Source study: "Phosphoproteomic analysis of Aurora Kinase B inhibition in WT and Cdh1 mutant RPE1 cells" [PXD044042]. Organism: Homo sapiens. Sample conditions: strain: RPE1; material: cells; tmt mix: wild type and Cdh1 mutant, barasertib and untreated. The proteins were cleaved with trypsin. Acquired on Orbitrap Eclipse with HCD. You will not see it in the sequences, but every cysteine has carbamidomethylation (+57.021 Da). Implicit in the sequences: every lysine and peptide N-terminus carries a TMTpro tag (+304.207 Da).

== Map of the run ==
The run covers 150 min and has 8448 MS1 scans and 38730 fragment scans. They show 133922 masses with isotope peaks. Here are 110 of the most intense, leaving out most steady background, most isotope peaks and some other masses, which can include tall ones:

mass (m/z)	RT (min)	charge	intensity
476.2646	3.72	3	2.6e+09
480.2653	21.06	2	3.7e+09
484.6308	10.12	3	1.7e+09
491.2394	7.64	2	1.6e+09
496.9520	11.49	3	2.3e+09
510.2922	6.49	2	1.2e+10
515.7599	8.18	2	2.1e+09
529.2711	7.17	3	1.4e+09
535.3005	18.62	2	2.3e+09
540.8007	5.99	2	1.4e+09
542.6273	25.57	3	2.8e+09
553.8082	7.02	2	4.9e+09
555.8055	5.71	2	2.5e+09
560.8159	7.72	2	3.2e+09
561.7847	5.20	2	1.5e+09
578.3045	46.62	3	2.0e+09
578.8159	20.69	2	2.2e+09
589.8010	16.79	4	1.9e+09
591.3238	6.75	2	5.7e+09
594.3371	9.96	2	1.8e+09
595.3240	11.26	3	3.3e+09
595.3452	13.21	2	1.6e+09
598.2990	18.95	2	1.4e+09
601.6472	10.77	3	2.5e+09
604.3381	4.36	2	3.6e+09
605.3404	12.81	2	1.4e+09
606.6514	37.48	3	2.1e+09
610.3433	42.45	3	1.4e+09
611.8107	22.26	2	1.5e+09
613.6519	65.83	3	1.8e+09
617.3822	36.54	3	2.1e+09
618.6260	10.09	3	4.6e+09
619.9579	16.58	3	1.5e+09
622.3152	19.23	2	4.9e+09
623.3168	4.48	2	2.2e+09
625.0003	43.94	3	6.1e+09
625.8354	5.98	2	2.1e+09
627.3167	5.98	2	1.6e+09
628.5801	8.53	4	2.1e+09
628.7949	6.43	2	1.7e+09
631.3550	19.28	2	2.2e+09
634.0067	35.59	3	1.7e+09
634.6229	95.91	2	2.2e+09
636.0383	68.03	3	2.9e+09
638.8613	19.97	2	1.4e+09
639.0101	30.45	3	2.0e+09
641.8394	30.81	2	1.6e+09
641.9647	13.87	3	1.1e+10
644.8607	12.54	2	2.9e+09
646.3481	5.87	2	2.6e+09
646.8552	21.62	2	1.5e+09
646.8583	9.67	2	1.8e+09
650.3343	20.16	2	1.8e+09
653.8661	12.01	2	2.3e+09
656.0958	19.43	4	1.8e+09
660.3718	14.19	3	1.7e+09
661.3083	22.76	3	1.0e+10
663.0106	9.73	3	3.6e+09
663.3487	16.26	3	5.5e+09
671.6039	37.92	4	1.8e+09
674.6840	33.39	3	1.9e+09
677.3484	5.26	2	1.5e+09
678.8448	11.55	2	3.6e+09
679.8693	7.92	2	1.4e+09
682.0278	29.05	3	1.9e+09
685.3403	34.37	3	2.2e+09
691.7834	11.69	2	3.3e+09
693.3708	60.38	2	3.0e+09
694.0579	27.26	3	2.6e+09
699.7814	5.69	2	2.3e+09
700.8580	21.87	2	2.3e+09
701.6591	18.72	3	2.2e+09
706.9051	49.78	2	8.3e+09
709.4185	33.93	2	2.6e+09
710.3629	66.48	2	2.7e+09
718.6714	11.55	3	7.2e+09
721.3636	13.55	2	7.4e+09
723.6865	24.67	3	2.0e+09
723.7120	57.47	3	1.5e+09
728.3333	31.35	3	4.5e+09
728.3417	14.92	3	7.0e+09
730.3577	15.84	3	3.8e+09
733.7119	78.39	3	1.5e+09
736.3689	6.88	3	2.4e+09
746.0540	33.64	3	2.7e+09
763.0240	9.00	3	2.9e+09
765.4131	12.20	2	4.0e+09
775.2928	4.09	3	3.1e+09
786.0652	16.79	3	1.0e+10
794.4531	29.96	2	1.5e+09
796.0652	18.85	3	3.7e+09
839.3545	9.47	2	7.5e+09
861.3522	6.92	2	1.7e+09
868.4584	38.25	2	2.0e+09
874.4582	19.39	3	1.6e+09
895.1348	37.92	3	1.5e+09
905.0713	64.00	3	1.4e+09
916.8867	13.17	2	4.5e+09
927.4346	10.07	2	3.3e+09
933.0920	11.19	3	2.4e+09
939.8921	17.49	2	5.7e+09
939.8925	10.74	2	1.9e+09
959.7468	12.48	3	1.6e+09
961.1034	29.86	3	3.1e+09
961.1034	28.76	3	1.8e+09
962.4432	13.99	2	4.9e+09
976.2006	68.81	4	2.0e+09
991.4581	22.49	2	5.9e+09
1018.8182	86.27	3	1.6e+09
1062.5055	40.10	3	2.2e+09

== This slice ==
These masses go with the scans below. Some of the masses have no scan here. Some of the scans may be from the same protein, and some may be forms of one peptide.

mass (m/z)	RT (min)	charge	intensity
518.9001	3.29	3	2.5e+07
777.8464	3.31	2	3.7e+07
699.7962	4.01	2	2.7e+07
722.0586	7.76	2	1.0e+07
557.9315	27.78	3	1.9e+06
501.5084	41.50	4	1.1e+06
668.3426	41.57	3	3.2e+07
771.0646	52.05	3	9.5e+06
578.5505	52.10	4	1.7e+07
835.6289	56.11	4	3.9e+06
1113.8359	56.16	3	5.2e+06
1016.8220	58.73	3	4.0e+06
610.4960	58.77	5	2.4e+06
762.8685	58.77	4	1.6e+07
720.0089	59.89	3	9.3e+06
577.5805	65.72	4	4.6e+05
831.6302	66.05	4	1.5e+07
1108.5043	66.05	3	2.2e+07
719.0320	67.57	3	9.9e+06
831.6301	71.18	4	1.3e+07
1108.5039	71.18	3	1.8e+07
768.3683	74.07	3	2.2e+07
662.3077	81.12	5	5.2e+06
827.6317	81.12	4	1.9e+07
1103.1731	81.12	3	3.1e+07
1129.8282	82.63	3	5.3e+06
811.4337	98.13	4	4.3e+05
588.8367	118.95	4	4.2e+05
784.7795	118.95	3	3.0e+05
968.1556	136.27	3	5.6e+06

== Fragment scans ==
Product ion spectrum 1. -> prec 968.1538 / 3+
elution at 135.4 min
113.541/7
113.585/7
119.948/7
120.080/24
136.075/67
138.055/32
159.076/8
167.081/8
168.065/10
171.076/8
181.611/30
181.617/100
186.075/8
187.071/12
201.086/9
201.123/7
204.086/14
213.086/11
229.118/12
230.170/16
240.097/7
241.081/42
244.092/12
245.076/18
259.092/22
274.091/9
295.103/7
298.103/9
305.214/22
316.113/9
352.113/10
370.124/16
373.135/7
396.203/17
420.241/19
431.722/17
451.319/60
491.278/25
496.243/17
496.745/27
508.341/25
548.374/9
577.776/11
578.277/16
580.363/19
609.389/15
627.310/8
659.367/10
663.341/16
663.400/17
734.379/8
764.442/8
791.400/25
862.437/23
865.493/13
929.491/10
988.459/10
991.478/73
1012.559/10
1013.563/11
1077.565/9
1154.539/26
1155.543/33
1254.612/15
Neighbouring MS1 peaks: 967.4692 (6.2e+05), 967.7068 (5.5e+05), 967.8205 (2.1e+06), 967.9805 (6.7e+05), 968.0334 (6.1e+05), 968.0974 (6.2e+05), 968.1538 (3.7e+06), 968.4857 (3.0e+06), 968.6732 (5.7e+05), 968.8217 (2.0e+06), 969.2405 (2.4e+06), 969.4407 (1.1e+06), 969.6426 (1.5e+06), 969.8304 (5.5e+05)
Interpretation: unidentified

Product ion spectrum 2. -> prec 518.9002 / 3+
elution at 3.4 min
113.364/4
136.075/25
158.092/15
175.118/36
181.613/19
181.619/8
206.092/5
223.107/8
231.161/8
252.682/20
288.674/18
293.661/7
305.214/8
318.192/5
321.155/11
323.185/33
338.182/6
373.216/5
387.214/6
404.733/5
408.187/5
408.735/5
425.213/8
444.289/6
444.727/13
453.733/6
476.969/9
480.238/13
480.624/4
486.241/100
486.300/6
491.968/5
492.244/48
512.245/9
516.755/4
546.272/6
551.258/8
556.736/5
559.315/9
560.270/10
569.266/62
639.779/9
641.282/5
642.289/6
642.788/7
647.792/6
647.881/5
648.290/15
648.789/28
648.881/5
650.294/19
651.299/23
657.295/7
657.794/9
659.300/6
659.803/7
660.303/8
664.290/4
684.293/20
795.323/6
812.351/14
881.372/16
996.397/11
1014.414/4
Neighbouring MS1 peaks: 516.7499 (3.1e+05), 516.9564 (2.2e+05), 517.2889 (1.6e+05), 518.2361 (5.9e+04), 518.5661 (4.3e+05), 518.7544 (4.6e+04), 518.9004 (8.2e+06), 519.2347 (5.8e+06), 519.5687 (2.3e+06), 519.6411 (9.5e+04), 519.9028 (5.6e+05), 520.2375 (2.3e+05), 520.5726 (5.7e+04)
Interpretation: RDS[Phospho]QDGSSYR - 0.99
Fragment assignments:
486.241 → precursor-H3PO4+++
569.266 → y_5+
175.118 → y_1+
323.185 → b_3-H3PO4++
136.075 → immonium Y
684.293 → y_6+
288.674 → b_2++
881.372 → y_8-H3PO4+
158.092 → y_1-NH3+
812.351 → y_7+
444.727 → b_5-H3PO4++
321.155 → y_2-NH3+
996.397 → y_9-H3PO4+
560.270 → b_8-H3PO4++
559.315 → b_2-NH3+
512.245 → y_4+
305.214 → tag ion
551.258 → y_5-H2O+
231.161 → b_1++
425.213 → y_3+
338.182 → y_2+
795.323 → y_7-NH3+
387.214 → b_4-H3PO4++
408.187 → y_3-NH3+
556.736 → b_7-H2O++
516.755 → b_7-H3PO4++

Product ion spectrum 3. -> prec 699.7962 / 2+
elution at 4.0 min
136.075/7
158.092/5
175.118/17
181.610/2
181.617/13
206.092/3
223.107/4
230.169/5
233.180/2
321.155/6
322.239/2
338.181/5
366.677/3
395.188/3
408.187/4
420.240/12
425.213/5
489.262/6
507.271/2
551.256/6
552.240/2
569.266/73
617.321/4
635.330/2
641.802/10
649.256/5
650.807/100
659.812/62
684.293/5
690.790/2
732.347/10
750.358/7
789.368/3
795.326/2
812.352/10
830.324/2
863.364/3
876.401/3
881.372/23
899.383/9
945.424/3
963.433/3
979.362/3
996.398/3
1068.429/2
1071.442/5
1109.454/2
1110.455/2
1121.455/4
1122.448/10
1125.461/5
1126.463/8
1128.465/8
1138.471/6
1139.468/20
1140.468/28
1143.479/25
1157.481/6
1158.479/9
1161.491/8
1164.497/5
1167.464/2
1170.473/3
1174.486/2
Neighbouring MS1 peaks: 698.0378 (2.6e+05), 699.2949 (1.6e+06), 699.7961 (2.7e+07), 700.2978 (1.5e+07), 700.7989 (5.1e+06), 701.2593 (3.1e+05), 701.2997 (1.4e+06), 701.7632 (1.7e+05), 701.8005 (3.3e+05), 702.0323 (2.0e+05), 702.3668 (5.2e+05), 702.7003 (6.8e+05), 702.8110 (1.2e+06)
Compared with scan 2, the neutral mass is about 156.10 Da lighter. Recurring here: that scan's y_1+, y_2+, y_3+, y_5+, y_6+ and y_7+.
Interpretation: DS[Phospho]QDGSSYR - 0.99
Fragment assignments:
650.807 → precursor-H3PO4++
569.266 → y_5+
881.372 → y_8-H3PO4+
175.118 → y_1+
420.240 → b_1+
812.352 → y_7+
732.347 → b_4-H3PO4+
136.075 → immonium Y
489.262 → b_2-H3PO4+
321.155 → y_2-NH3+
551.256 → y_5-H2O+
338.181 → y_2+
158.092 → y_1-NH3+
425.213 → y_3+
684.293 → y_6+
617.321 → b_3-H3PO4+
408.187 → y_3-NH3+
876.401 → b_6-H3PO4+
963.433 → b_7-H3PO4+
789.368 → b_5-H3PO4+
690.790 → precursor-H2O++
795.326 → y_7-NH3+
552.240 → y_5-NH3+
830.324 → b_4+

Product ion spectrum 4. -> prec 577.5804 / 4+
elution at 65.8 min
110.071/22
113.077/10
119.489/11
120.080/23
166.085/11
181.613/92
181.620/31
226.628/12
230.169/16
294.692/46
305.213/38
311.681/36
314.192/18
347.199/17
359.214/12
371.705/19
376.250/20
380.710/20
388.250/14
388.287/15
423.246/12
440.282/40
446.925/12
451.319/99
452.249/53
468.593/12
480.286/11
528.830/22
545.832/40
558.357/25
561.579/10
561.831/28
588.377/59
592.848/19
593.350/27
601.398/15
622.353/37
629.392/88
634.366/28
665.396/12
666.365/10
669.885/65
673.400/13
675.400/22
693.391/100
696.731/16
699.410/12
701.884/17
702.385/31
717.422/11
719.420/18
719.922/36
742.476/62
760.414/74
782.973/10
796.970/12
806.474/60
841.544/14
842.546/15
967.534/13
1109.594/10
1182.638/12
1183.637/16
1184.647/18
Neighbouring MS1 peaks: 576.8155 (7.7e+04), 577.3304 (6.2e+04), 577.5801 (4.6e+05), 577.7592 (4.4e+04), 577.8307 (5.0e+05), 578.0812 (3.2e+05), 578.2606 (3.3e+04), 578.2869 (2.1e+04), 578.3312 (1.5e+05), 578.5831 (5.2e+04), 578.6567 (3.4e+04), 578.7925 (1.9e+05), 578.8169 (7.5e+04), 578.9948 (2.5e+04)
Interpretation: M[Oxidation]VAARTEPLTPNPASK - 0.40
Fragment assignments:
693.391 → b_4+
451.319 → y_1+
629.392 → b_4-CH4SO+
452.249 → b_1+
305.213 → tag ion
622.353 → b_3+
558.357 → b_3-CH4SO+
665.396 → a_4+
561.579 → precursor-CH4SO++++

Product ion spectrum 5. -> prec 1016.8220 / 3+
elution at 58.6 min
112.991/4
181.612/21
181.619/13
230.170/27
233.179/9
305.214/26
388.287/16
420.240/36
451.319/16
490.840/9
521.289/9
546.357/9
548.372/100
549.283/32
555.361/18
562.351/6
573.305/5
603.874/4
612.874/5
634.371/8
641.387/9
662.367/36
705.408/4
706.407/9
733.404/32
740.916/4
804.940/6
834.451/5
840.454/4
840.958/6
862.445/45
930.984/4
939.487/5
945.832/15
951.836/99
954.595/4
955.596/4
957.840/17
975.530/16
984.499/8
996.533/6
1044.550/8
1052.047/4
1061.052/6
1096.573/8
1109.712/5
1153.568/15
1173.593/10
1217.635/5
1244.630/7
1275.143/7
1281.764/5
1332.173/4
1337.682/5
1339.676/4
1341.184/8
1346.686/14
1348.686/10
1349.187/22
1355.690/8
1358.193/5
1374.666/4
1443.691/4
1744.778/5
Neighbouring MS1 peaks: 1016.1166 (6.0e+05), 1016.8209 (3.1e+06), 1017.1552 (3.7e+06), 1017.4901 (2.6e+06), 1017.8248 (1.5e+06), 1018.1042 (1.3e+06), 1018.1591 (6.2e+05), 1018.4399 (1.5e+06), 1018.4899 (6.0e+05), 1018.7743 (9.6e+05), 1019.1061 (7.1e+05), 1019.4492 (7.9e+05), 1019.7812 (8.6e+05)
Interpretation: DELAELS[Phospho]EAES[Phospho]EGDEKPK - 0.99
Fragment assignments:
548.372 → y_2+
862.445 → b_5+
662.367 → b_3+
420.240 → b_1+
549.283 → b_2+
733.404 → b_4+
305.214 → tag ion
555.361 → y_4++
451.319 → y_1+
975.530 → b_6+
1173.593 → b_8-H3PO4+
546.357 → y_4-H2O++
521.289 → a_2+
641.387 → y_6++
490.840 → y_3++
634.371 → a_3+
1044.550 → b_7-H3PO4+
1244.630 → b_9-H3PO4+
562.351 → int EK
840.958 → y_10-H3PO4++ M+1
804.940 → y_9-H3PO4++
1281.764 → y_6+
1109.712 → y_4+
612.874 → y_5++
834.451 → a_5+
840.454 → y_10-H3PO4++
705.408 → a_4+
603.874 → y_5-H2O++

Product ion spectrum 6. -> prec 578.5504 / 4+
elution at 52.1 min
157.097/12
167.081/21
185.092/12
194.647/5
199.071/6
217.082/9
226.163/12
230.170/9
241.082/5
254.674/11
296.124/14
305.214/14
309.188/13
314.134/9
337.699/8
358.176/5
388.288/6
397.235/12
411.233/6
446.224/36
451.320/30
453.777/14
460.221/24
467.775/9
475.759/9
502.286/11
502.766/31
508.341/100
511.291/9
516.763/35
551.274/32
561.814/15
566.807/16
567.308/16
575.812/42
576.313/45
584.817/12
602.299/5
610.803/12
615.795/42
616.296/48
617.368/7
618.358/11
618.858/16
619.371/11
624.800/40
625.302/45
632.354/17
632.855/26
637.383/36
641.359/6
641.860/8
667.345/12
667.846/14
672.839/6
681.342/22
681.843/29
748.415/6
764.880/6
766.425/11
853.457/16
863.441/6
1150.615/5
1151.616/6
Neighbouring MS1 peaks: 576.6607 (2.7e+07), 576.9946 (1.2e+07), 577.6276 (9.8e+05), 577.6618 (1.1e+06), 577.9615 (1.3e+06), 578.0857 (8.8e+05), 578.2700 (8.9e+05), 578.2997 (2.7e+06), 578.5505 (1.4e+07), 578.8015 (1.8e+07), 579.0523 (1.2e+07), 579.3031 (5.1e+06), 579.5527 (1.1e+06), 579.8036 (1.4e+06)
Interpretation: RSS[Phospho]GFISELPSEEGK - 0.60 / RS[Phospho]SGFISELPSEEGK - 0.40
Fragment assignments for the leading candidate:
508.341 → y_2+
616.296 → b_8-H2O++ M+1
625.302 → b_8++ M+1
576.313 → b_8-H3PO4++ M+1
615.795 → b_8-H2O++
575.812 → b_8-H3PO4++
624.800 → b_8++
637.383 → y_3+
516.763 → b_6++
551.274 → b_7-H2O++
451.320 → y_1+
681.843 → b_9++ M+1
632.855 → b_9-H3PO4++ M+1
460.221 → b_5++
681.342 → b_9++
167.081 → int PS-H2O
632.354 → b_9-H3PO4++
853.457 → y_5+
296.124 → int PSE-H2O
305.214 → tag ion
309.188 → b_3-H3PO4++
157.097 → int PS-CO
185.092 → int PS
226.163 → y_1++
766.425 → y_4+
254.674 → y_2++
619.371 → y_3-H2O+
314.134 → int PSE
217.082 → int SE
511.291 → b_7-H3PO4++
475.759 → y_6++
467.775 → b_6-H3PO4++
337.699 → b_4-H3PO4++
617.368 → b_3-H3PO4+
199.071 → int SE-H2O
748.415 → y_4-H2O+
1151.616 → b_8-H3PO4+ M+1
411.233 → b_5-H3PO4++
1150.615 → b_8-H3PO4+
358.176 → b_3++

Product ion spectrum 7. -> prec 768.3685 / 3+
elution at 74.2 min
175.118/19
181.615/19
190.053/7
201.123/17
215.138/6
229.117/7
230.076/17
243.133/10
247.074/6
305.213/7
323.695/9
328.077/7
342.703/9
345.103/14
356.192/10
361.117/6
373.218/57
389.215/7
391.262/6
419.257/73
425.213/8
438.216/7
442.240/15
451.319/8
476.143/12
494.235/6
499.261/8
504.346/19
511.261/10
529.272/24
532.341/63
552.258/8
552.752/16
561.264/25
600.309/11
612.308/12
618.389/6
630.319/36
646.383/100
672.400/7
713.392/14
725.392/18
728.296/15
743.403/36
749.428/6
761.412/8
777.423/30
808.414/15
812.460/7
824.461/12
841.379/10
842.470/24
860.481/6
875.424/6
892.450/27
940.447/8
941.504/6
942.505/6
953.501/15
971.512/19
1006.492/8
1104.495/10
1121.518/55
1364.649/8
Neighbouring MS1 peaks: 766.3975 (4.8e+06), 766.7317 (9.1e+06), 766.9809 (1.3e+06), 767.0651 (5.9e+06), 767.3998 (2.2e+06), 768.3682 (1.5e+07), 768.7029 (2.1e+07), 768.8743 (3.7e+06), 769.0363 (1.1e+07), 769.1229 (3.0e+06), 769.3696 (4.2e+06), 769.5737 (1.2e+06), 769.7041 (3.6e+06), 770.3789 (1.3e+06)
Interpretation: NINMDNDLEVLTSS[Phospho]PTR - 0.98
Fragment assignments:
646.383 → b_3+
419.257 → b_1+
532.341 → b_2+
373.218 → y_3+
1121.518 → b_7+
630.319 → y_6-H3PO4+
743.403 → y_7-H3PO4+
777.423 → b_4+
892.450 → b_5+
529.272 → y_5-H3PO4+
842.470 → y_8-H3PO4+
175.118 → y_1+
504.346 → a_2+
971.512 → y_9-H3PO4+
201.123 → int DL-CO
230.076 → int DN
442.240 → y_4-H3PO4+
728.296 → y_6+
345.103 → int DND
476.143 → int MDND
841.379 → y_7+
1104.495 → b_7-NH3+
243.133 → int LE
356.192 → y_3-NH3+
940.447 → y_8+
1006.492 → b_6+
229.117 → int DL
305.213 → tag ion
247.074 → int MD
618.389 → a_3+
749.428 → a_4+
875.424 → b_5-NH3+
391.262 → a_1+
361.117 → int NMD
215.138 → int LT

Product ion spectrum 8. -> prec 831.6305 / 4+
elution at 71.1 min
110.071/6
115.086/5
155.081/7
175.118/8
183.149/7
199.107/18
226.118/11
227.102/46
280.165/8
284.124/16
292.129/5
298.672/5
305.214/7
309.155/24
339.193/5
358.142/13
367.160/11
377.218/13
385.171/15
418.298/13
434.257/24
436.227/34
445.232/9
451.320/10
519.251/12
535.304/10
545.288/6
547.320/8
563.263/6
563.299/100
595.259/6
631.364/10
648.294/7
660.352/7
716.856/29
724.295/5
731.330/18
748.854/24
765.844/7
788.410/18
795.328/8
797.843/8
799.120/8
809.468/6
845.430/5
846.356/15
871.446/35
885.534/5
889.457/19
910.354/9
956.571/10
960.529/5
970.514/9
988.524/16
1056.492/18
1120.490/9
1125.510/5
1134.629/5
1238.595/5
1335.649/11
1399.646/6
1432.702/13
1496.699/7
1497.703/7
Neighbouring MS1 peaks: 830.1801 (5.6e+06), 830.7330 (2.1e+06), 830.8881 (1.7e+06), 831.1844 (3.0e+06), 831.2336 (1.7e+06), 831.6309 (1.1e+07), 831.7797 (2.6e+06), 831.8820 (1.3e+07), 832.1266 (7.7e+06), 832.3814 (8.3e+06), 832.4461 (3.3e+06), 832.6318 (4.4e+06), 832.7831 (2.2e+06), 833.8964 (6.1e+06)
Interpretation: EEPQTVPEMPGETPPLS[Phospho]PIDM[Oxidation]ESQER - 0.99
Fragment assignments:
563.299 → b_2+
227.102 → int EP
871.446 → b_5-H2O+
434.257 → b_1+
748.854 → y_13-H3PO4++
889.457 → b_5+
788.410 → b_4+
731.330 → y_6-CH4SO+
199.107 → int TP
1056.492 → y_9-CH4SO+
284.124 → int PGE
988.524 → b_6+
385.171 → int PGET
846.356 → y_7-CH4SO+
358.142 → int PEM
519.251 → y_4+
226.118 → int PQ
535.304 → a_2+
910.354 → y_7+
970.514 → b_6-H2O+
1120.490 → y_9+
175.118 → y_1+
795.328 → y_6+
797.843 → y_13++
765.844 → y_13-CH4SO++
155.081 → int PG
1497.703 → y_13-H3PO4+ M+1
305.214 → tag ion
648.294 → y_5+
1496.699 → y_13-H3PO4+
660.352 → b_3+
1399.646 → y_12-H3PO4+
595.259 → y_10-H3PO4++
545.288 → b_2-H2O+
960.529 → a_6+

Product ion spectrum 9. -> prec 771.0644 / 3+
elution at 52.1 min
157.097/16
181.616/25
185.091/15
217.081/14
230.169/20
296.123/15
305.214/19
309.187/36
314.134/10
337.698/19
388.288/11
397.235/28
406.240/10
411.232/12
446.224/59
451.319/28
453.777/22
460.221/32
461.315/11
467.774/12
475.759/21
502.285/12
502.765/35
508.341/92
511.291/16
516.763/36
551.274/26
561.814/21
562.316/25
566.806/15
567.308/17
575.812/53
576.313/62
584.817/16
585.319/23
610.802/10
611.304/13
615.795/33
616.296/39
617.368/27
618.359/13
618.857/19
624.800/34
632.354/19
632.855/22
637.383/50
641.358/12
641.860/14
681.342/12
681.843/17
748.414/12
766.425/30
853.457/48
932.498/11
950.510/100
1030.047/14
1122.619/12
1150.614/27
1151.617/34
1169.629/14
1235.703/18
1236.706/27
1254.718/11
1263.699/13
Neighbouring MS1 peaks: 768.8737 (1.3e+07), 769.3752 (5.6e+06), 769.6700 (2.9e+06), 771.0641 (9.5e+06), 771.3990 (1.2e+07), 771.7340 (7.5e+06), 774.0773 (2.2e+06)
Interpretation: RSS[Phospho]GFISELPSEEGK - 0.75 / RS[Phospho]SGFISELPSEEGK - 0.25
Fragment assignments for the leading candidate:
950.510 → y_6+
508.341 → y_2+
576.313 → b_8-H3PO4++ M+1
575.812 → b_8-H3PO4++
637.383 → y_3+
853.457 → y_5+
616.296 → b_8-H2O++ M+1
516.763 → b_6++
309.187 → b_3-H3PO4++
1151.617 → b_8-H3PO4+ M+1
624.800 → b_8++
615.795 → b_8-H2O++
460.221 → b_5++
766.425 → y_4+
451.319 → y_1+
617.368 → b_3-H3PO4+
1150.614 → b_8-H3PO4+
551.274 → b_7-H2O++
632.855 → b_9-H3PO4++ M+1
475.759 → y_6++
632.354 → b_9-H3PO4++
337.698 → b_4-H3PO4++
305.214 → tag ion
681.843 → b_9++ M+1
157.097 → int PS-CO
511.291 → b_7-H3PO4++
296.123 → int PSE-H2O
185.091 → int PS
217.081 → int SE
1263.699 → b_9-H3PO4+
467.774 → b_6-H3PO4++
748.414 → y_4-H2O+
681.342 → b_9++
411.232 → b_5-H3PO4++
461.315 → b_1+
932.498 → y_6-H2O+
314.134 → int PSE

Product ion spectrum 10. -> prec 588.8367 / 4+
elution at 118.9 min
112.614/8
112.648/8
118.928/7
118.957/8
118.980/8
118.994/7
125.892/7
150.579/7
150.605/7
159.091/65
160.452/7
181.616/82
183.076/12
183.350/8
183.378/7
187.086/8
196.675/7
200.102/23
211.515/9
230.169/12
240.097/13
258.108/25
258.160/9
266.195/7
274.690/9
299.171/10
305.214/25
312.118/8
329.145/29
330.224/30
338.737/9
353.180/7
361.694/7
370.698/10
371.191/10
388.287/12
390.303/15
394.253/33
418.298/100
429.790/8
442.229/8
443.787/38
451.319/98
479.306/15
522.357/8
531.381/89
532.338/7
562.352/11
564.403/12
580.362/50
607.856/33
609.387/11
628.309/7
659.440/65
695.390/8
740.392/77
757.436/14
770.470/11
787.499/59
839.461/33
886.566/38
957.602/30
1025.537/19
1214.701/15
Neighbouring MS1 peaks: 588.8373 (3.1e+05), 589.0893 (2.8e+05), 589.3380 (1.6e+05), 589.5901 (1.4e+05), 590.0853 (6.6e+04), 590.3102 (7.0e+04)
Interpretation: LIQQVAQEIWVCEK - 0.99
Fragment assignments:
418.298 → b_1+
451.319 → y_1+
531.381 → b_2+
740.392 → y_3+
159.091 → immonium W
659.440 → b_3+
787.499 → b_4+
580.362 → y_2+
886.566 → b_5+
839.461 → y_4+
957.602 → b_6+
329.145 → int AQE
305.214 → tag ion
258.108 → int QE
200.102 → int AQ
1025.537 → y_5+
1214.701 → b_8+
390.303 → a_1+
240.097 → int QE-H2O
562.352 → y_2-H2O+
770.470 → b_4-NH3+
299.171 → int QVA
371.191 → int QEI
370.698 → y_3++
442.229 → int AQEI
361.694 → y_3-H2O++
353.180 → int QEI-H2O

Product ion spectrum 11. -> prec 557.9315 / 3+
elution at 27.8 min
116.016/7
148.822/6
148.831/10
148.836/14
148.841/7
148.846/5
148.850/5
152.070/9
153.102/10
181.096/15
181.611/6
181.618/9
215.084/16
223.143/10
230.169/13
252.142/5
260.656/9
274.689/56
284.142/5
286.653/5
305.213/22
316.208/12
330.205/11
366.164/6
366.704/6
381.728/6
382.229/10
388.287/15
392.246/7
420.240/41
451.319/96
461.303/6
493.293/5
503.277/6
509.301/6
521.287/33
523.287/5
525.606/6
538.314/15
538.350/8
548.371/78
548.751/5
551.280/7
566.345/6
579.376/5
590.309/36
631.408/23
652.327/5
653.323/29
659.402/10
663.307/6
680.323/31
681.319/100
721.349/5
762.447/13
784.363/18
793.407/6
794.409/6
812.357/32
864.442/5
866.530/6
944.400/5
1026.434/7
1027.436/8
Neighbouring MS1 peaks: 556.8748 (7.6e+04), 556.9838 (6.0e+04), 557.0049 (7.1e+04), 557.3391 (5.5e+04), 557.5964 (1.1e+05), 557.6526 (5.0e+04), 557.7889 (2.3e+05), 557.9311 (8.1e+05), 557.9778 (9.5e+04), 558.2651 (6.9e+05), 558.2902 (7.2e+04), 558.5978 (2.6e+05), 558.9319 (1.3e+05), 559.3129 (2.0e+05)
Interpretation: DTCMMT[Phospho]PK - 0.99
Fragment assignments:
681.319 → b_3+
451.319 → y_1+
548.371 → y_2+
274.689 → y_2++
420.240 → b_1+
521.287 → b_2+
812.357 → b_4+
653.323 → a_3+
631.408 → y_3-H3PO4+
305.213 → tag ion
784.363 → a_4+
762.447 → y_4-H3PO4+
316.208 → y_3-H3PO4++
1027.436 → b_6-H3PO4+ M+1
1026.434 → b_6-H3PO4+
392.246 → a_1+
381.728 → y_4-H3PO4++
663.307 → b_3-H2O+
503.277 → b_2-H2O+
493.293 → a_2+

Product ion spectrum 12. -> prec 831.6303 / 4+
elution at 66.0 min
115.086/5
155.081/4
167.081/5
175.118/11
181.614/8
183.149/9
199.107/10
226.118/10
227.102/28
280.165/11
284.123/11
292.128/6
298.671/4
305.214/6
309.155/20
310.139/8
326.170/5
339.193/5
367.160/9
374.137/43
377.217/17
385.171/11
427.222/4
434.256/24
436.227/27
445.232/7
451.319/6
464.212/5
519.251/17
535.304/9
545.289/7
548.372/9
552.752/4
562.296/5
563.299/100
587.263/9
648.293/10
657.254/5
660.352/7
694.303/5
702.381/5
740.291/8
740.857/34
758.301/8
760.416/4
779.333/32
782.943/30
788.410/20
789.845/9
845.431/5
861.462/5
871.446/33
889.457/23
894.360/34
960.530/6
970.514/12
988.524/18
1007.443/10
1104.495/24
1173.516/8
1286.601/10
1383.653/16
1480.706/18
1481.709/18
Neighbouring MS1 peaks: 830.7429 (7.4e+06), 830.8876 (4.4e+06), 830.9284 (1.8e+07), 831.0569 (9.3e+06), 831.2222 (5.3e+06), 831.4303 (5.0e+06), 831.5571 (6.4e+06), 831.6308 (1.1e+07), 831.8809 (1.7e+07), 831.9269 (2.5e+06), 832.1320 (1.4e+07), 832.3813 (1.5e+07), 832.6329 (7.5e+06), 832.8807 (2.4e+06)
The same precursor as scan 8, but 5 min earlier. A modification may sit on another residue here, which would move the fragments between the two sites. Recurring here: scan 8's b_2+, b_3+, b_4+, b_5+, b_6+, y_1+, y_4+ and y_5+.
Interpretation: EEPQTVPEM[Oxidation]PGETPPLS[Phospho]PIDMESQER - 0.99
Fragment assignments:
563.299 → b_2+
374.137 → int PEM[Oxidation]
894.360 → y_7+
740.857 → y_13-H3PO4++
871.446 → b_5-H2O+
779.333 → y_6+
227.102 → int EP
1104.495 → y_9+
434.256 → b_1+
889.457 → b_5+
788.410 → b_4+
1481.709 → y_13-H3PO4+ M+1
988.524 → b_6+
1480.706 → y_13-H3PO4+
519.251 → y_4+
1383.653 → y_12-H3PO4+
970.514 → b_6-H2O+
385.171 → int PGET
175.118 → y_1+
284.123 → int PGE
648.293 → y_5+
199.107 → int TP
226.118 → int PQ
1007.443 → y_8+
1286.601 → y_11-H3PO4+
789.845 → y_13++
587.263 → y_10-H3PO4++
535.304 → a_2+
1173.516 → y_10-H3PO4+
660.352 → b_3+
545.289 → b_2-H2O+
960.530 → a_6+
305.214 → tag ion
861.462 → a_5+
326.170 → int VPE
657.254 → int PEM[Oxidation]PGE
552.752 → y_9++
155.081 → int PG
760.416 → a_4+

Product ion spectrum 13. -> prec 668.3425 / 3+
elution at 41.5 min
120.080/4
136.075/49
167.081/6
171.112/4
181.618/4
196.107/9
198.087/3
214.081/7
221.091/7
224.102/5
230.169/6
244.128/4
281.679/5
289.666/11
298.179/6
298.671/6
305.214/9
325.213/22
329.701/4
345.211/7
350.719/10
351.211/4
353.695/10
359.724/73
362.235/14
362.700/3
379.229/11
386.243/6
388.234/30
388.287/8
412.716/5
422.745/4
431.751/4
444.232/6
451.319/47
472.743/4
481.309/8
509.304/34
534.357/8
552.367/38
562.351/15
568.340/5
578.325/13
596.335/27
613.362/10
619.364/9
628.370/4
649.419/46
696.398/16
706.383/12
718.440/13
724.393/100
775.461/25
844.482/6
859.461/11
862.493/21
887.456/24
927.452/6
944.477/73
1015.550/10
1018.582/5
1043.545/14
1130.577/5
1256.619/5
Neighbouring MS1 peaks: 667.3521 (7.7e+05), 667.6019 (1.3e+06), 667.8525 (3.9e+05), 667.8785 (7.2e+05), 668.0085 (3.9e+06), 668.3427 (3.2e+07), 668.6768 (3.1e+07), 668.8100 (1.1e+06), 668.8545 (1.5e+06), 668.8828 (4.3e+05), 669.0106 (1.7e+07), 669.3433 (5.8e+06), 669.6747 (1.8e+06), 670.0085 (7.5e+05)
Interpretation: GFSQYGVSGS[Phospho]PTK - 0.99
Fragment assignments:
724.393 → b_4+
359.724 → y_4-H3PO4++
944.477 → b_6+
136.075 → immonium Y
451.319 → y_1+
649.419 → y_3+
552.367 → y_2+
509.304 → b_2+
388.234 → y_5-H3PO4++
596.335 → b_3+
775.461 → y_5-H3PO4+
887.456 → b_5+
325.213 → y_3++
862.493 → y_6-H3PO4+
696.398 → a_4+
362.235 → b_1+
1043.545 → b_7+
718.440 → y_4-H3PO4+
578.325 → b_3-H2O+
706.383 → b_4-H2O+
859.461 → a_5+
1015.550 → a_7+
305.214 → tag ion
534.357 → y_2-H2O+
481.309 → a_2+
221.091 → int YG
927.452 → b_6-NH3+
1018.582 → y_8-H3PO4+
1256.619 → b_10-H3PO4+
568.340 → a_3+
1130.577 → b_8+
431.751 → y_6-H3PO4++
120.080 → immonium F
244.128 → int GVS

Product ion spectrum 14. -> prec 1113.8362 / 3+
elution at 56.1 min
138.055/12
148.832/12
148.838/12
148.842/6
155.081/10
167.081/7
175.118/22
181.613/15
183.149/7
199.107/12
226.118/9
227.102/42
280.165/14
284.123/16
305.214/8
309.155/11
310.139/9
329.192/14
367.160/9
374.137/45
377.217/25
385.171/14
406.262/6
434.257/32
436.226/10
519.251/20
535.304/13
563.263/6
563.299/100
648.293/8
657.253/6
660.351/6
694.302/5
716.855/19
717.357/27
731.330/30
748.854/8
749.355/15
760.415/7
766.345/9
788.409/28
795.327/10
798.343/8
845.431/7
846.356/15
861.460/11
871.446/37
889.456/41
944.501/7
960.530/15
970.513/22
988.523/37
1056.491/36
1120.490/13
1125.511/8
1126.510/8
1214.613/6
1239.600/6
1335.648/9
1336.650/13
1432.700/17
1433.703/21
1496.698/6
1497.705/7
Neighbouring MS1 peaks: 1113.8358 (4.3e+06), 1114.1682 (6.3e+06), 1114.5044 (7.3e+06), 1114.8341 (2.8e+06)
Relative to scan 8, this peptide measures about 15.99 Da heavier. Shared peaks include scan 8's b_4+, b_5+, b_6+, y_1+, y_4+, y_5+, y_6+ and y_9+.
Interpretation: EEPQTVPEM[Oxidation]PGETPPLS[Phospho]PIDM[Oxidation]ESQER - 0.98
Fragment assignments:
563.299 → b_2+
374.137 → int PEM[Oxidation]
227.102 → int EP
889.456 → b_5+
871.446 → b_5-H2O+
988.523 → b_6+
1056.491 → y_9-CH4SO+
434.257 → b_1+
731.330 → y_6-CH4SO+
788.409 → b_4+
175.118 → y_1+
970.513 → b_6-H2O+
519.251 → y_4+
284.123 → int PGE
960.530 → a_6+
846.356 → y_7-CH4SO+
385.171 → int PGET
535.304 → a_2+
1120.490 → y_9+
199.107 → int TP
861.460 → a_5+
155.081 → int PG
795.327 → y_6+
226.118 → int PQ
748.854 → y_13-H3PO4++
648.293 → y_5+
305.214 → tag ion
760.415 → a_4+
1497.705 → b_11-H2O+
1496.698 → y_13-H3PO4+
660.351 → b_3+
406.262 → a_1+
1214.613 → b_8+
657.253 → int PEM[Oxidation]PGE

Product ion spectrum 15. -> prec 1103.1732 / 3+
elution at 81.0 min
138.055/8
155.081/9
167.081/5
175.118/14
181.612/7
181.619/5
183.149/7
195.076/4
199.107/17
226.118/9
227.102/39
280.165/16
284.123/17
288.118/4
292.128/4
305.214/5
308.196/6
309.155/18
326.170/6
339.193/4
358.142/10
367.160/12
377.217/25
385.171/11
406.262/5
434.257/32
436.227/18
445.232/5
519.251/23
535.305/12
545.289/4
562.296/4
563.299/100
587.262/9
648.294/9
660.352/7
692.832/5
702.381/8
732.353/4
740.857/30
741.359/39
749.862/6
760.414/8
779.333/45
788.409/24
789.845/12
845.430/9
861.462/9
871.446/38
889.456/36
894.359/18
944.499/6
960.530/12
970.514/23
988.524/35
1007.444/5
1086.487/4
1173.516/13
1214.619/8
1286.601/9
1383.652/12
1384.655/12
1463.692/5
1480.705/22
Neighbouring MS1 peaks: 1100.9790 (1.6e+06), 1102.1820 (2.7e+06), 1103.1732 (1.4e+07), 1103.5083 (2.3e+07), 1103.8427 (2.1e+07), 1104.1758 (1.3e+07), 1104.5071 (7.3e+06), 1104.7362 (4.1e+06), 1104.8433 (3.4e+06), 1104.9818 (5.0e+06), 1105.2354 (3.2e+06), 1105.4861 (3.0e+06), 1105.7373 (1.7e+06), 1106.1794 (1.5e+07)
Compared with scan 12, the neutral mass is about 15.99 Da lighter. The peaks in common include scan 12's b_6+, y_1+, y_4+, y_5+, y_6+, y_7+, y_8+ and y_13++.
Interpretation: EEPQTVPEMPGETPPLS[Phospho]PIDMESQER - 0.99
Fragment assignments:
563.299 → b_2+
779.333 → y_6+
741.359 → y_13-H3PO4++ M+1
227.102 → int EP
871.446 → b_5-H2O+
889.456 → b_5+
988.524 → b_6+
434.257 → b_1+
740.857 → y_13-H3PO4++
788.409 → b_4+
970.514 → b_6-H2O+
519.251 → y_4+
1480.705 → y_13-H3PO4+
894.359 → y_7+
284.123 → int PGE
199.107 → int TP
175.118 → y_1+
1173.516 → y_10-H3PO4+
1384.655 → y_12-H3PO4+ M+1
1383.652 → y_12-H3PO4+
960.530 → a_6+
535.305 → a_2+
789.845 → y_13++
385.171 → int PGET
358.142 → int PEM
1286.601 → y_11-H3PO4+
226.118 → int PQ
648.294 → y_5+
861.462 → a_5+
587.262 → y_10-H3PO4++
155.081 → int PG
760.414 → a_4+
1214.619 → b_8+
660.352 → b_3+
326.170 → int VPE
308.196 → int PPL
305.214 → tag ion
406.262 → a_1+
1007.444 → y_8+
1086.487 → y_9-H2O+
545.289 → b_2-H2O+
288.118 → int GET

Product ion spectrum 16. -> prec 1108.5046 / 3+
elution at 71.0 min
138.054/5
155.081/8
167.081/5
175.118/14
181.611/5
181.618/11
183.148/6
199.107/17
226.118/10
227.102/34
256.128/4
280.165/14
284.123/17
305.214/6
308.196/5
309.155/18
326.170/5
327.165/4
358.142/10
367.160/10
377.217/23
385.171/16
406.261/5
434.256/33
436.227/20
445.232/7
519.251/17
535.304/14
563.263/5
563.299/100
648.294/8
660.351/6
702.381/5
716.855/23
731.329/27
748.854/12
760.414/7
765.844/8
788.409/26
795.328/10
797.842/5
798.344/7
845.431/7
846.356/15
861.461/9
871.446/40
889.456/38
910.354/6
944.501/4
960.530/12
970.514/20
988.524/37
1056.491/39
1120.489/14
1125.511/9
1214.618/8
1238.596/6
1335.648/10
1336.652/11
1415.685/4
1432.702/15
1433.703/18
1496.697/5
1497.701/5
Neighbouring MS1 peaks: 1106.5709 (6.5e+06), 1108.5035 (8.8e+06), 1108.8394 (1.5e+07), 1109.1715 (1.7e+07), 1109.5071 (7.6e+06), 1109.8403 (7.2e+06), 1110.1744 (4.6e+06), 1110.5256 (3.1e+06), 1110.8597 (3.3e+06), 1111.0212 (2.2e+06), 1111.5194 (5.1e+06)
The same neutral mass as scan 12, at another charge, but 5 min later. A modification may sit on another residue here, which would move the fragments between the two sites. Recurring here: that scan's b_2+, b_3+, b_4+, b_5+, b_6+, y_1+, y_4+ and y_5+.
Interpretation: EEPQTVPEMPGETPPLS[Phospho]PIDM[Oxidation]ESQER - 0.99
Fragment assignments:
563.299 → b_2+
871.446 → b_5-H2O+
1056.491 → y_9-CH4SO+
889.456 → b_5+
988.524 → b_6+
227.102 → int EP
434.256 → b_1+
731.329 → y_6-CH4SO+
788.409 → b_4+
970.514 → b_6-H2O+
309.155 → int PQT-H2O
519.251 → y_4+
199.107 → int TP
284.123 → int PGE
385.171 → int PGET
846.356 → y_7-CH4SO+
535.304 → a_2+
175.118 → y_1+
1120.489 → y_9+
960.530 → a_6+
748.854 → y_13-H3PO4++
358.142 → int PEM
795.328 → y_6+
226.118 → int PQ
861.461 → a_5+
765.844 → y_13-CH4SO++
155.081 → int PG
648.294 → y_5+
1214.618 → b_8+
760.414 → a_4+
798.344 → y_13++ M+1
910.354 → y_7+
660.351 → b_3+
305.214 → tag ion
1497.701 → y_13-H3PO4+ M+1
406.261 → a_1+
797.842 → y_13++
308.196 → int PPL
1496.697 → y_13-H3PO4+
326.170 → int VPE
327.165 → int PQT

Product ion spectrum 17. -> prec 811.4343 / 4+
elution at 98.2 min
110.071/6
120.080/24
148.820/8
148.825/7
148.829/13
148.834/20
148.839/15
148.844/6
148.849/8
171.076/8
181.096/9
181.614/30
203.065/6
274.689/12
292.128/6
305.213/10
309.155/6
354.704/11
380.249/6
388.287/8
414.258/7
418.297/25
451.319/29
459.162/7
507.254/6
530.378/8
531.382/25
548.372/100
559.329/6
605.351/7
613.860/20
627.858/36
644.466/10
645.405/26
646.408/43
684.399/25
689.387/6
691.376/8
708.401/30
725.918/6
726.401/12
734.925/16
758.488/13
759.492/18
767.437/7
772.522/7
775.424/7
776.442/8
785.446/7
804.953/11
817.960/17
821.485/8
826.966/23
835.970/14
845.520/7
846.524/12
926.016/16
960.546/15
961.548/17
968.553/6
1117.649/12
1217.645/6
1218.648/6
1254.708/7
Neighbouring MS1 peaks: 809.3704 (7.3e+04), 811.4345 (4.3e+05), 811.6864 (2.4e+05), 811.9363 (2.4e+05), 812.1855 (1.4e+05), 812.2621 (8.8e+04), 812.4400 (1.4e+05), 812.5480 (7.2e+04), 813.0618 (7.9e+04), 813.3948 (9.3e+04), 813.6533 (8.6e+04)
Interpretation: LIIQSSNGHITTTPT[Phospho]PTQFLCPK - 0.60 / LIIQSSNGHITTT[Phospho]PTPTQFLCPK - 0.25 / LIIQSSNGHIT[Phospho]TTPTPTQFLCPK - 0.05 / LIIQSSNGHITT[Phospho]TPTPTQFLCPK - 0.05
Fragment assignments for the leading candidate:
548.372 → y_2+
627.858 → b_9++
708.401 → y_3+
451.319 → y_1+
684.399 → b_10++
531.382 → b_2+
418.297 → b_1+
120.080 → immonium F
826.966 → b_13-H2O++
734.925 → b_11++
926.016 → b_15-H3PO4++
835.970 → b_13++
274.689 → y_2++
1117.649 → b_8+
354.704 → y_3++
644.466 → b_3+
305.213 → tag ion
821.485 → y_4+
776.442 → b_12-H2O++
691.376 → y_3-NH3+
1254.708 → b_9+
772.522 → b_4+
785.446 → b_12++
968.553 → y_5+
110.071 → immonium H
725.918 → b_11-H2O++

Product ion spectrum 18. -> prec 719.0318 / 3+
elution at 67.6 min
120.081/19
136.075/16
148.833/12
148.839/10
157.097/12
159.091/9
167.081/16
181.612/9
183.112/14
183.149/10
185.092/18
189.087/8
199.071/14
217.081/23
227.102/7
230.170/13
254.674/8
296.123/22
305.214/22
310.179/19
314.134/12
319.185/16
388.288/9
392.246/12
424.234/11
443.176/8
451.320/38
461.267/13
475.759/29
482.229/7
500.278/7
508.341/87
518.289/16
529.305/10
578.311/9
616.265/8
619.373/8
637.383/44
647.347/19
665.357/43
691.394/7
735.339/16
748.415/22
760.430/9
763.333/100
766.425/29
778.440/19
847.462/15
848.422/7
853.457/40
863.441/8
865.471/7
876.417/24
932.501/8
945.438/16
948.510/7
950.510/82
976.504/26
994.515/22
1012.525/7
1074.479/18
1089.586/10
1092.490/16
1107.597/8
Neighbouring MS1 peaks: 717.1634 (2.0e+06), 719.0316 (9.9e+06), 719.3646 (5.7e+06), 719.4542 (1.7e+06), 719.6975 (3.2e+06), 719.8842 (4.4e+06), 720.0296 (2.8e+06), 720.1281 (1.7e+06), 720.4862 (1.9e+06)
Interpretation: SS[Phospho]GFISELPSEEGK - 0.95
Fragment assignments:
763.333 → b_4+
508.341 → y_2+
950.510 → y_6+
637.383 → y_3+
665.357 → b_4-H3PO4+
853.457 → y_5+
451.320 → y_1+
475.759 → y_6++
766.425 → y_4+
876.417 → b_5+
217.081 → int SE
748.415 → y_4-H2O+
994.515 → b_7-H3PO4+
305.214 → tag ion
296.123 → int PSE-H2O
120.081 → immonium F
778.440 → b_5-H3PO4+
1074.479 → b_7-H2O+
185.092 → int PS
1092.490 → b_7+
518.289 → b_3-H3PO4+
167.081 → int PS-H2O
945.438 → b_6-H2O+
735.339 → a_4+
199.071 → int SE-H2O
461.267 → b_2-H3PO4+
314.134 → int PSE
157.097 → int PS-CO
392.246 → b_1+
1107.597 → b_8-H3PO4+
619.373 → y_3-H2O+
189.087 → int SE-CO
932.501 → y_6-H2O+
443.176 → int PSEE
616.265 → b_3+
254.674 → y_2++
865.471 → b_6-H3PO4+
848.422 → a_5+

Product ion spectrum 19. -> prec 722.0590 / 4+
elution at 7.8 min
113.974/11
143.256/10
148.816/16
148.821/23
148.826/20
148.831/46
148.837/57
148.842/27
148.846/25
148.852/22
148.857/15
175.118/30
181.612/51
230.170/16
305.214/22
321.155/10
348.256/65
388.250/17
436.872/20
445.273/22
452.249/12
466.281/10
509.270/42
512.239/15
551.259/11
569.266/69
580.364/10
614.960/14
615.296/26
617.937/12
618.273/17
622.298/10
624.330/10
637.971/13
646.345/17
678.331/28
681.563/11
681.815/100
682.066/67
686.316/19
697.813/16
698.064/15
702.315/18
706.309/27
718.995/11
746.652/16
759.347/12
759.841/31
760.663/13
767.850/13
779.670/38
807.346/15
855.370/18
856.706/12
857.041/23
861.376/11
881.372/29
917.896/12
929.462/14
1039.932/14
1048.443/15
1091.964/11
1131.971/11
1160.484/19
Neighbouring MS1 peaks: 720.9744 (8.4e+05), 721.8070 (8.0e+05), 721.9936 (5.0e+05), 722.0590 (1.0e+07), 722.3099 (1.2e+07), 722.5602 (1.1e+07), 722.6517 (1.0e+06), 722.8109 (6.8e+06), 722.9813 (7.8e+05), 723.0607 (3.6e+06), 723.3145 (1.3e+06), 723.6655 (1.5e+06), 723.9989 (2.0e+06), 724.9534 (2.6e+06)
Interpretation: M[Oxidation]GPS[Phospho]GGEGMEPERRDSQDGSSYR - 0.30 / M[Oxidation]GPSGGEGMEPERRDS[Phospho]QDGSSYR - 0.25
Fragment assignments for the leading candidate:
569.266 → y_5+
509.270 → b_2+
175.118 → y_1+
881.372 → y_8-H2O+
445.273 → b_2-CH4SO+
305.214 → tag ion
1048.443 → y_19-NH3++
767.850 → y_13-H2O++
452.249 → b_1+
551.259 → y_5-H2O+
321.155 → y_2-NH3+

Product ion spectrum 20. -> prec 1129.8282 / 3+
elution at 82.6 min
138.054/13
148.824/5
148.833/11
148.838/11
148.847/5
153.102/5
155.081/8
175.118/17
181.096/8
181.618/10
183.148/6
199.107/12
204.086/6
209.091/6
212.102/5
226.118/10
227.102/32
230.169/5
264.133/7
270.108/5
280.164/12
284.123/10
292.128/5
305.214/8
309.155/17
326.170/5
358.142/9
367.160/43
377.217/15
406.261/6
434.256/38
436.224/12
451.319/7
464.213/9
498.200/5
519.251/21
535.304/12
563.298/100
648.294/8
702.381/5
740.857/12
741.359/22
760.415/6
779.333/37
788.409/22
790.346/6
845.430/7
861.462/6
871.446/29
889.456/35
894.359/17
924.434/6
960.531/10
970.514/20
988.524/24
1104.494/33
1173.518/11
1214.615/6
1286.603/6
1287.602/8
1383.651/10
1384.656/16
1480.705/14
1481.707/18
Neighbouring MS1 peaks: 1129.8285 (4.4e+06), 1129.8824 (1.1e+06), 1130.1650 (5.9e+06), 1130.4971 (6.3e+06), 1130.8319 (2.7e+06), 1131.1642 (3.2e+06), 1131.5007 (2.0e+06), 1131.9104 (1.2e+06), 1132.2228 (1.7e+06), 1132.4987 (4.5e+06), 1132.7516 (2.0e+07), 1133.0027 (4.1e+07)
Compared with scan 15, the neutral mass is about 79.97 Da heavier. Recurring here: scan 15's b_5+, b_6+, b_8+, y_1+, y_4+, y_5+, y_6+ and y_7+.
Interpretation: EEPQTVPEMPGET[Phospho]PPLS[Phospho]PIDMESQER - 0.99
Fragment assignments:
563.298 → b_2+
434.256 → b_1+
779.333 → y_6+
889.456 → b_5+
1104.494 → y_9+
227.102 → int EP
871.446 → b_5-H2O+
988.524 → b_6+
788.409 → b_4+
741.359 → y_13-H3PO4++ M+1
519.251 → y_4+
970.514 → b_6-H2O+
1481.707 → y_13-H3PO4+ M+1
894.359 → y_7+
175.118 → y_1+
1384.656 → y_12-H3PO4+ M+1
1480.705 → y_13-H3PO4+
535.304 → a_2+
740.857 → y_13-H3PO4++
199.107 → int EP-CO
1173.518 → y_10-H3PO4+
960.531 → a_6+
226.118 → int PQ
1383.651 → y_12-H3PO4+
284.123 → int PGE
358.142 → int PEM
648.294 → y_5+
155.081 → int PG
305.214 → tag ion
1287.602 → y_11-H3PO4+ M+1
1214.615 → b_8+
760.415 → a_4+
861.462 → a_5+
209.091 → int EP-H2O
1286.603 → y_11-H3PO4+
406.261 → a_1+
326.170 → int VPE

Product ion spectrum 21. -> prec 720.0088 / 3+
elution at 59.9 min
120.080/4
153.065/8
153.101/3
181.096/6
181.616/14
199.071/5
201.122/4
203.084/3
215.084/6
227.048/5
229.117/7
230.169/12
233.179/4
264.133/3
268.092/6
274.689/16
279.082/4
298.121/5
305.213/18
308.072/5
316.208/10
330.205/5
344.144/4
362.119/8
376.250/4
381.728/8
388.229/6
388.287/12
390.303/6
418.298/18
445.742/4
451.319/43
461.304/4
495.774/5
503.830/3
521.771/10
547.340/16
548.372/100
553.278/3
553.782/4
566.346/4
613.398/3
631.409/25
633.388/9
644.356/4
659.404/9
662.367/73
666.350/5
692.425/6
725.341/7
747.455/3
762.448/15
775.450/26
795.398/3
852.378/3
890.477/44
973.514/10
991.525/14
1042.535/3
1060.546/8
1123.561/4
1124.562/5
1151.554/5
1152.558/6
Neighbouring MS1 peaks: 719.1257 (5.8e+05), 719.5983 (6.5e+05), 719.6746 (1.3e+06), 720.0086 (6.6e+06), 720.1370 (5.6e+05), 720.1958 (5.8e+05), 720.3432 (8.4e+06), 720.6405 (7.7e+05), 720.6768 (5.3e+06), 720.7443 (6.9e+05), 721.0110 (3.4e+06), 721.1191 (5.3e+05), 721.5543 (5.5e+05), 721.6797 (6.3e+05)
Against scan 11, this peptide measures about 486.23 Da heavier. Shared peaks include scan 11's y_1+, y_2+ and y_2++.
Interpretation: LEDLDTCM[Oxidation]MT[Phospho]PK - 0.98
Fragment assignments:
548.372 → y_2+
662.367 → b_3+
890.477 → b_5+
451.319 → y_1+
775.450 → b_4+
631.409 → y_3-H3PO4+
418.298 → b_1+
305.213 → tag ion
547.340 → b_2+
274.689 → y_2++
762.448 → y_4-H3PO4+
991.525 → b_6+
316.208 → y_3-H3PO4++
973.514 → b_6-H2O+
381.728 → y_4-H3PO4++
229.117 → int DL
390.303 → a_1+
1152.558 → b_7+ M+1
1124.562 → a_7+ M+1
308.072 → int CM[Oxidation]
1151.554 → b_7+
201.122 → int DL-CO
279.082 → int M[Oxidation]M
344.144 → int DLD
1123.561 → a_7+
644.356 → b_3-H2O+
747.455 → a_4+

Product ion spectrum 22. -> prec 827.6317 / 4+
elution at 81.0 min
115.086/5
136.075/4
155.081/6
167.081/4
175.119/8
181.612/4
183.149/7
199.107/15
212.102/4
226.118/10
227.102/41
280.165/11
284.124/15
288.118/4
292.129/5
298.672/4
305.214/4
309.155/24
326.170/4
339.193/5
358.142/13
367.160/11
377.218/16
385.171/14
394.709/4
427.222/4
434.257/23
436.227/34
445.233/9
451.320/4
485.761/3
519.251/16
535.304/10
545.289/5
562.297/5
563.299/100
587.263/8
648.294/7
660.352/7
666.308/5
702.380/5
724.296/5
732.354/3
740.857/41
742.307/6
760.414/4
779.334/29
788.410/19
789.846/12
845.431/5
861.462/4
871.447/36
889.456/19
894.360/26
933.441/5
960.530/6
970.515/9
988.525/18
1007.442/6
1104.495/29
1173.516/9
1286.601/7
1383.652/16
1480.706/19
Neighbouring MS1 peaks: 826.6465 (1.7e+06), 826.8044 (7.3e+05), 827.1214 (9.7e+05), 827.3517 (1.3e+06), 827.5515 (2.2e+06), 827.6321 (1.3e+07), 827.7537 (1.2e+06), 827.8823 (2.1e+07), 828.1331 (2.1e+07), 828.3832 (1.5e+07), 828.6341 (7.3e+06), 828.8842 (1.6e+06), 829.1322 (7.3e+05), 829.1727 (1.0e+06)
The same neutral mass as scan 15, in a different charge state and at about the same time. The peaks in common include that scan's b_6+, y_1+, y_4+, y_5+, y_6+, y_7+, y_8+ and y_13++.
Interpretation: EEPQTVPEMPGETPPLS[Phospho]PIDMESQER - 0.99
Fragment assignments:
563.299 → b_2+
740.857 → y_13-H3PO4++
227.102 → int EP
871.447 → b_5-H2O+
779.334 → y_6+
1104.495 → y_9+
894.360 → y_7+
434.257 → b_1+
1480.706 → y_13-H3PO4+
889.456 → b_5+
788.410 → b_4+
988.525 → b_6+
1383.652 → y_12-H3PO4+
519.251 → y_4+
199.107 → int TP
284.124 → int PGE
385.171 → int PGET
358.142 → int PEM
789.846 → y_13++
226.118 → int PQ
535.304 → a_2+
970.515 → b_6-H2O+
1173.516 → y_10-H3PO4+
175.119 → y_1+
587.263 → y_10-H3PO4++
1286.601 → y_11-H3PO4+
648.294 → y_5+
660.352 → b_3+
1007.442 → y_8+
155.081 → int PG
960.530 → a_6+
545.289 → b_2-H2O+
326.170 → int VPE
305.214 → tag ion
288.118 → int GET
861.462 → a_5+
760.414 → a_4+

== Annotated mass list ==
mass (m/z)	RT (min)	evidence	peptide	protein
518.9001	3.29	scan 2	RDS[Phospho]QDGSSYR	LASP1
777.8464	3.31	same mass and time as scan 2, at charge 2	RDS[Phospho]QDGSSYR	LASP1
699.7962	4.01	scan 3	DS[Phospho]QDGSSYR	LASP1
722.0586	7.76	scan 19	M[Oxidation]GPS[Phospho]GGEGMEPERRDSQDGSSYR (only a guess)	LASP1, if the peptide is right
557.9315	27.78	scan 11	DTCMMT[Phospho]PK	CARMIL1
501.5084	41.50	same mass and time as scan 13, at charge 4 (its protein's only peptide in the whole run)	GFSQYGVSGS[Phospho]PTK	MIOS (rests on one peptide)
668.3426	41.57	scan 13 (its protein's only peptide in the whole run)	GFSQYGVSGS[Phospho]PTK	MIOS (rests on one peptide)
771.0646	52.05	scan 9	RSS[Phospho]GFISELPSEEGK (site uncertain)	CARMIL1
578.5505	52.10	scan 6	RSS[Phospho]GFISELPSEEGK (site uncertain)	CARMIL1
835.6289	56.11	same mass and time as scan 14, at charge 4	EEPQTVPEM[Oxidation]PGETPPLS[Phospho]PIDM[Oxidation]ESQER	JUN
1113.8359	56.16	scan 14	EEPQTVPEM[Oxidation]PGETPPLS[Phospho]PIDM[Oxidation]ESQER	JUN
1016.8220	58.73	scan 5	DELAELS[Phospho]EAES[Phospho]EGDEKPK	CHD9
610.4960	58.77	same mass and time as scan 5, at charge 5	DELAELS[Phospho]EAES[Phospho]EGDEKPK	CHD9
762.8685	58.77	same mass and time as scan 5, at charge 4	DELAELS[Phospho]EAES[Phospho]EGDEKPK	CHD9
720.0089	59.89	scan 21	LEDLDTCM[Oxidation]MT[Phospho]PK	CARMIL1
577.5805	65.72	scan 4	M[Oxidation]VAARTEPLTPNPASK (only a guess)	CHD9, if the peptide is right
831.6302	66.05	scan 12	EEPQTVPEM[Oxidation]PGETPPLS[Phospho]PIDMESQER	JUN
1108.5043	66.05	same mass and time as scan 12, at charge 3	EEPQTVPEM[Oxidation]PGETPPLS[Phospho]PIDMESQER	JUN
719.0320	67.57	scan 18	SS[Phospho]GFISELPSEEGK	CARMIL1
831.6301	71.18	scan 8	EEPQTVPEMPGETPPLS[Phospho]PIDM[Oxidation]ESQER	JUN
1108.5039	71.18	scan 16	EEPQTVPEMPGETPPLS[Phospho]PIDM[Oxidation]ESQER	JUN
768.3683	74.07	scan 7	NINMDNDLEVLTSS[Phospho]PTR	USP16
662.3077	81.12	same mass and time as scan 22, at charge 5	EEPQTVPEMPGETPPLS[Phospho]PIDMESQER	JUN
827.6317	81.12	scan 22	EEPQTVPEMPGETPPLS[Phospho]PIDMESQER	JUN
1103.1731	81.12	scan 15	EEPQTVPEMPGETPPLS[Phospho]PIDMESQER	JUN
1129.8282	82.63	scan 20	EEPQTVPEMPGET[Phospho]PPLS[Phospho]PIDMESQER	JUN
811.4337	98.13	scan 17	LIIQSSNGHITTTPT[Phospho]PTQFLCPK (site uncertain)	JUN
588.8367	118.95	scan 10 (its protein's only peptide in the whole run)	LIQQVAQEIWVCEK	ABCF2 (rests on one peptide)
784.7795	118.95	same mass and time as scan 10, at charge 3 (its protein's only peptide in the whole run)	LIQQVAQEIWVCEK	ABCF2 (rests on one peptide)
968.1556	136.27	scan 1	unassigned	-

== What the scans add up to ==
- Scans 2 and 3: 2 peptides of LIM and SH3 domain protein 1 (LASP1, Q14847). These scans cover residues 144-153 of its 261 residues. Scan 19 may belong here too.
- Scans 6, 9, 11, 18 and 21: 4 peptides of F-actin-uncapping protein LRRC16A (CARMIL1, Q5VZK9). These scans cover residues 907-918 and 966-980 of its 1371 residues.
- Scans 8, 12, 14, 15, 16, 17, 20 and 22: 2 peptides of Transcription factor Jun (JUN, P05412). These scans cover residues 79-101 and 227-252 of its 331 residues.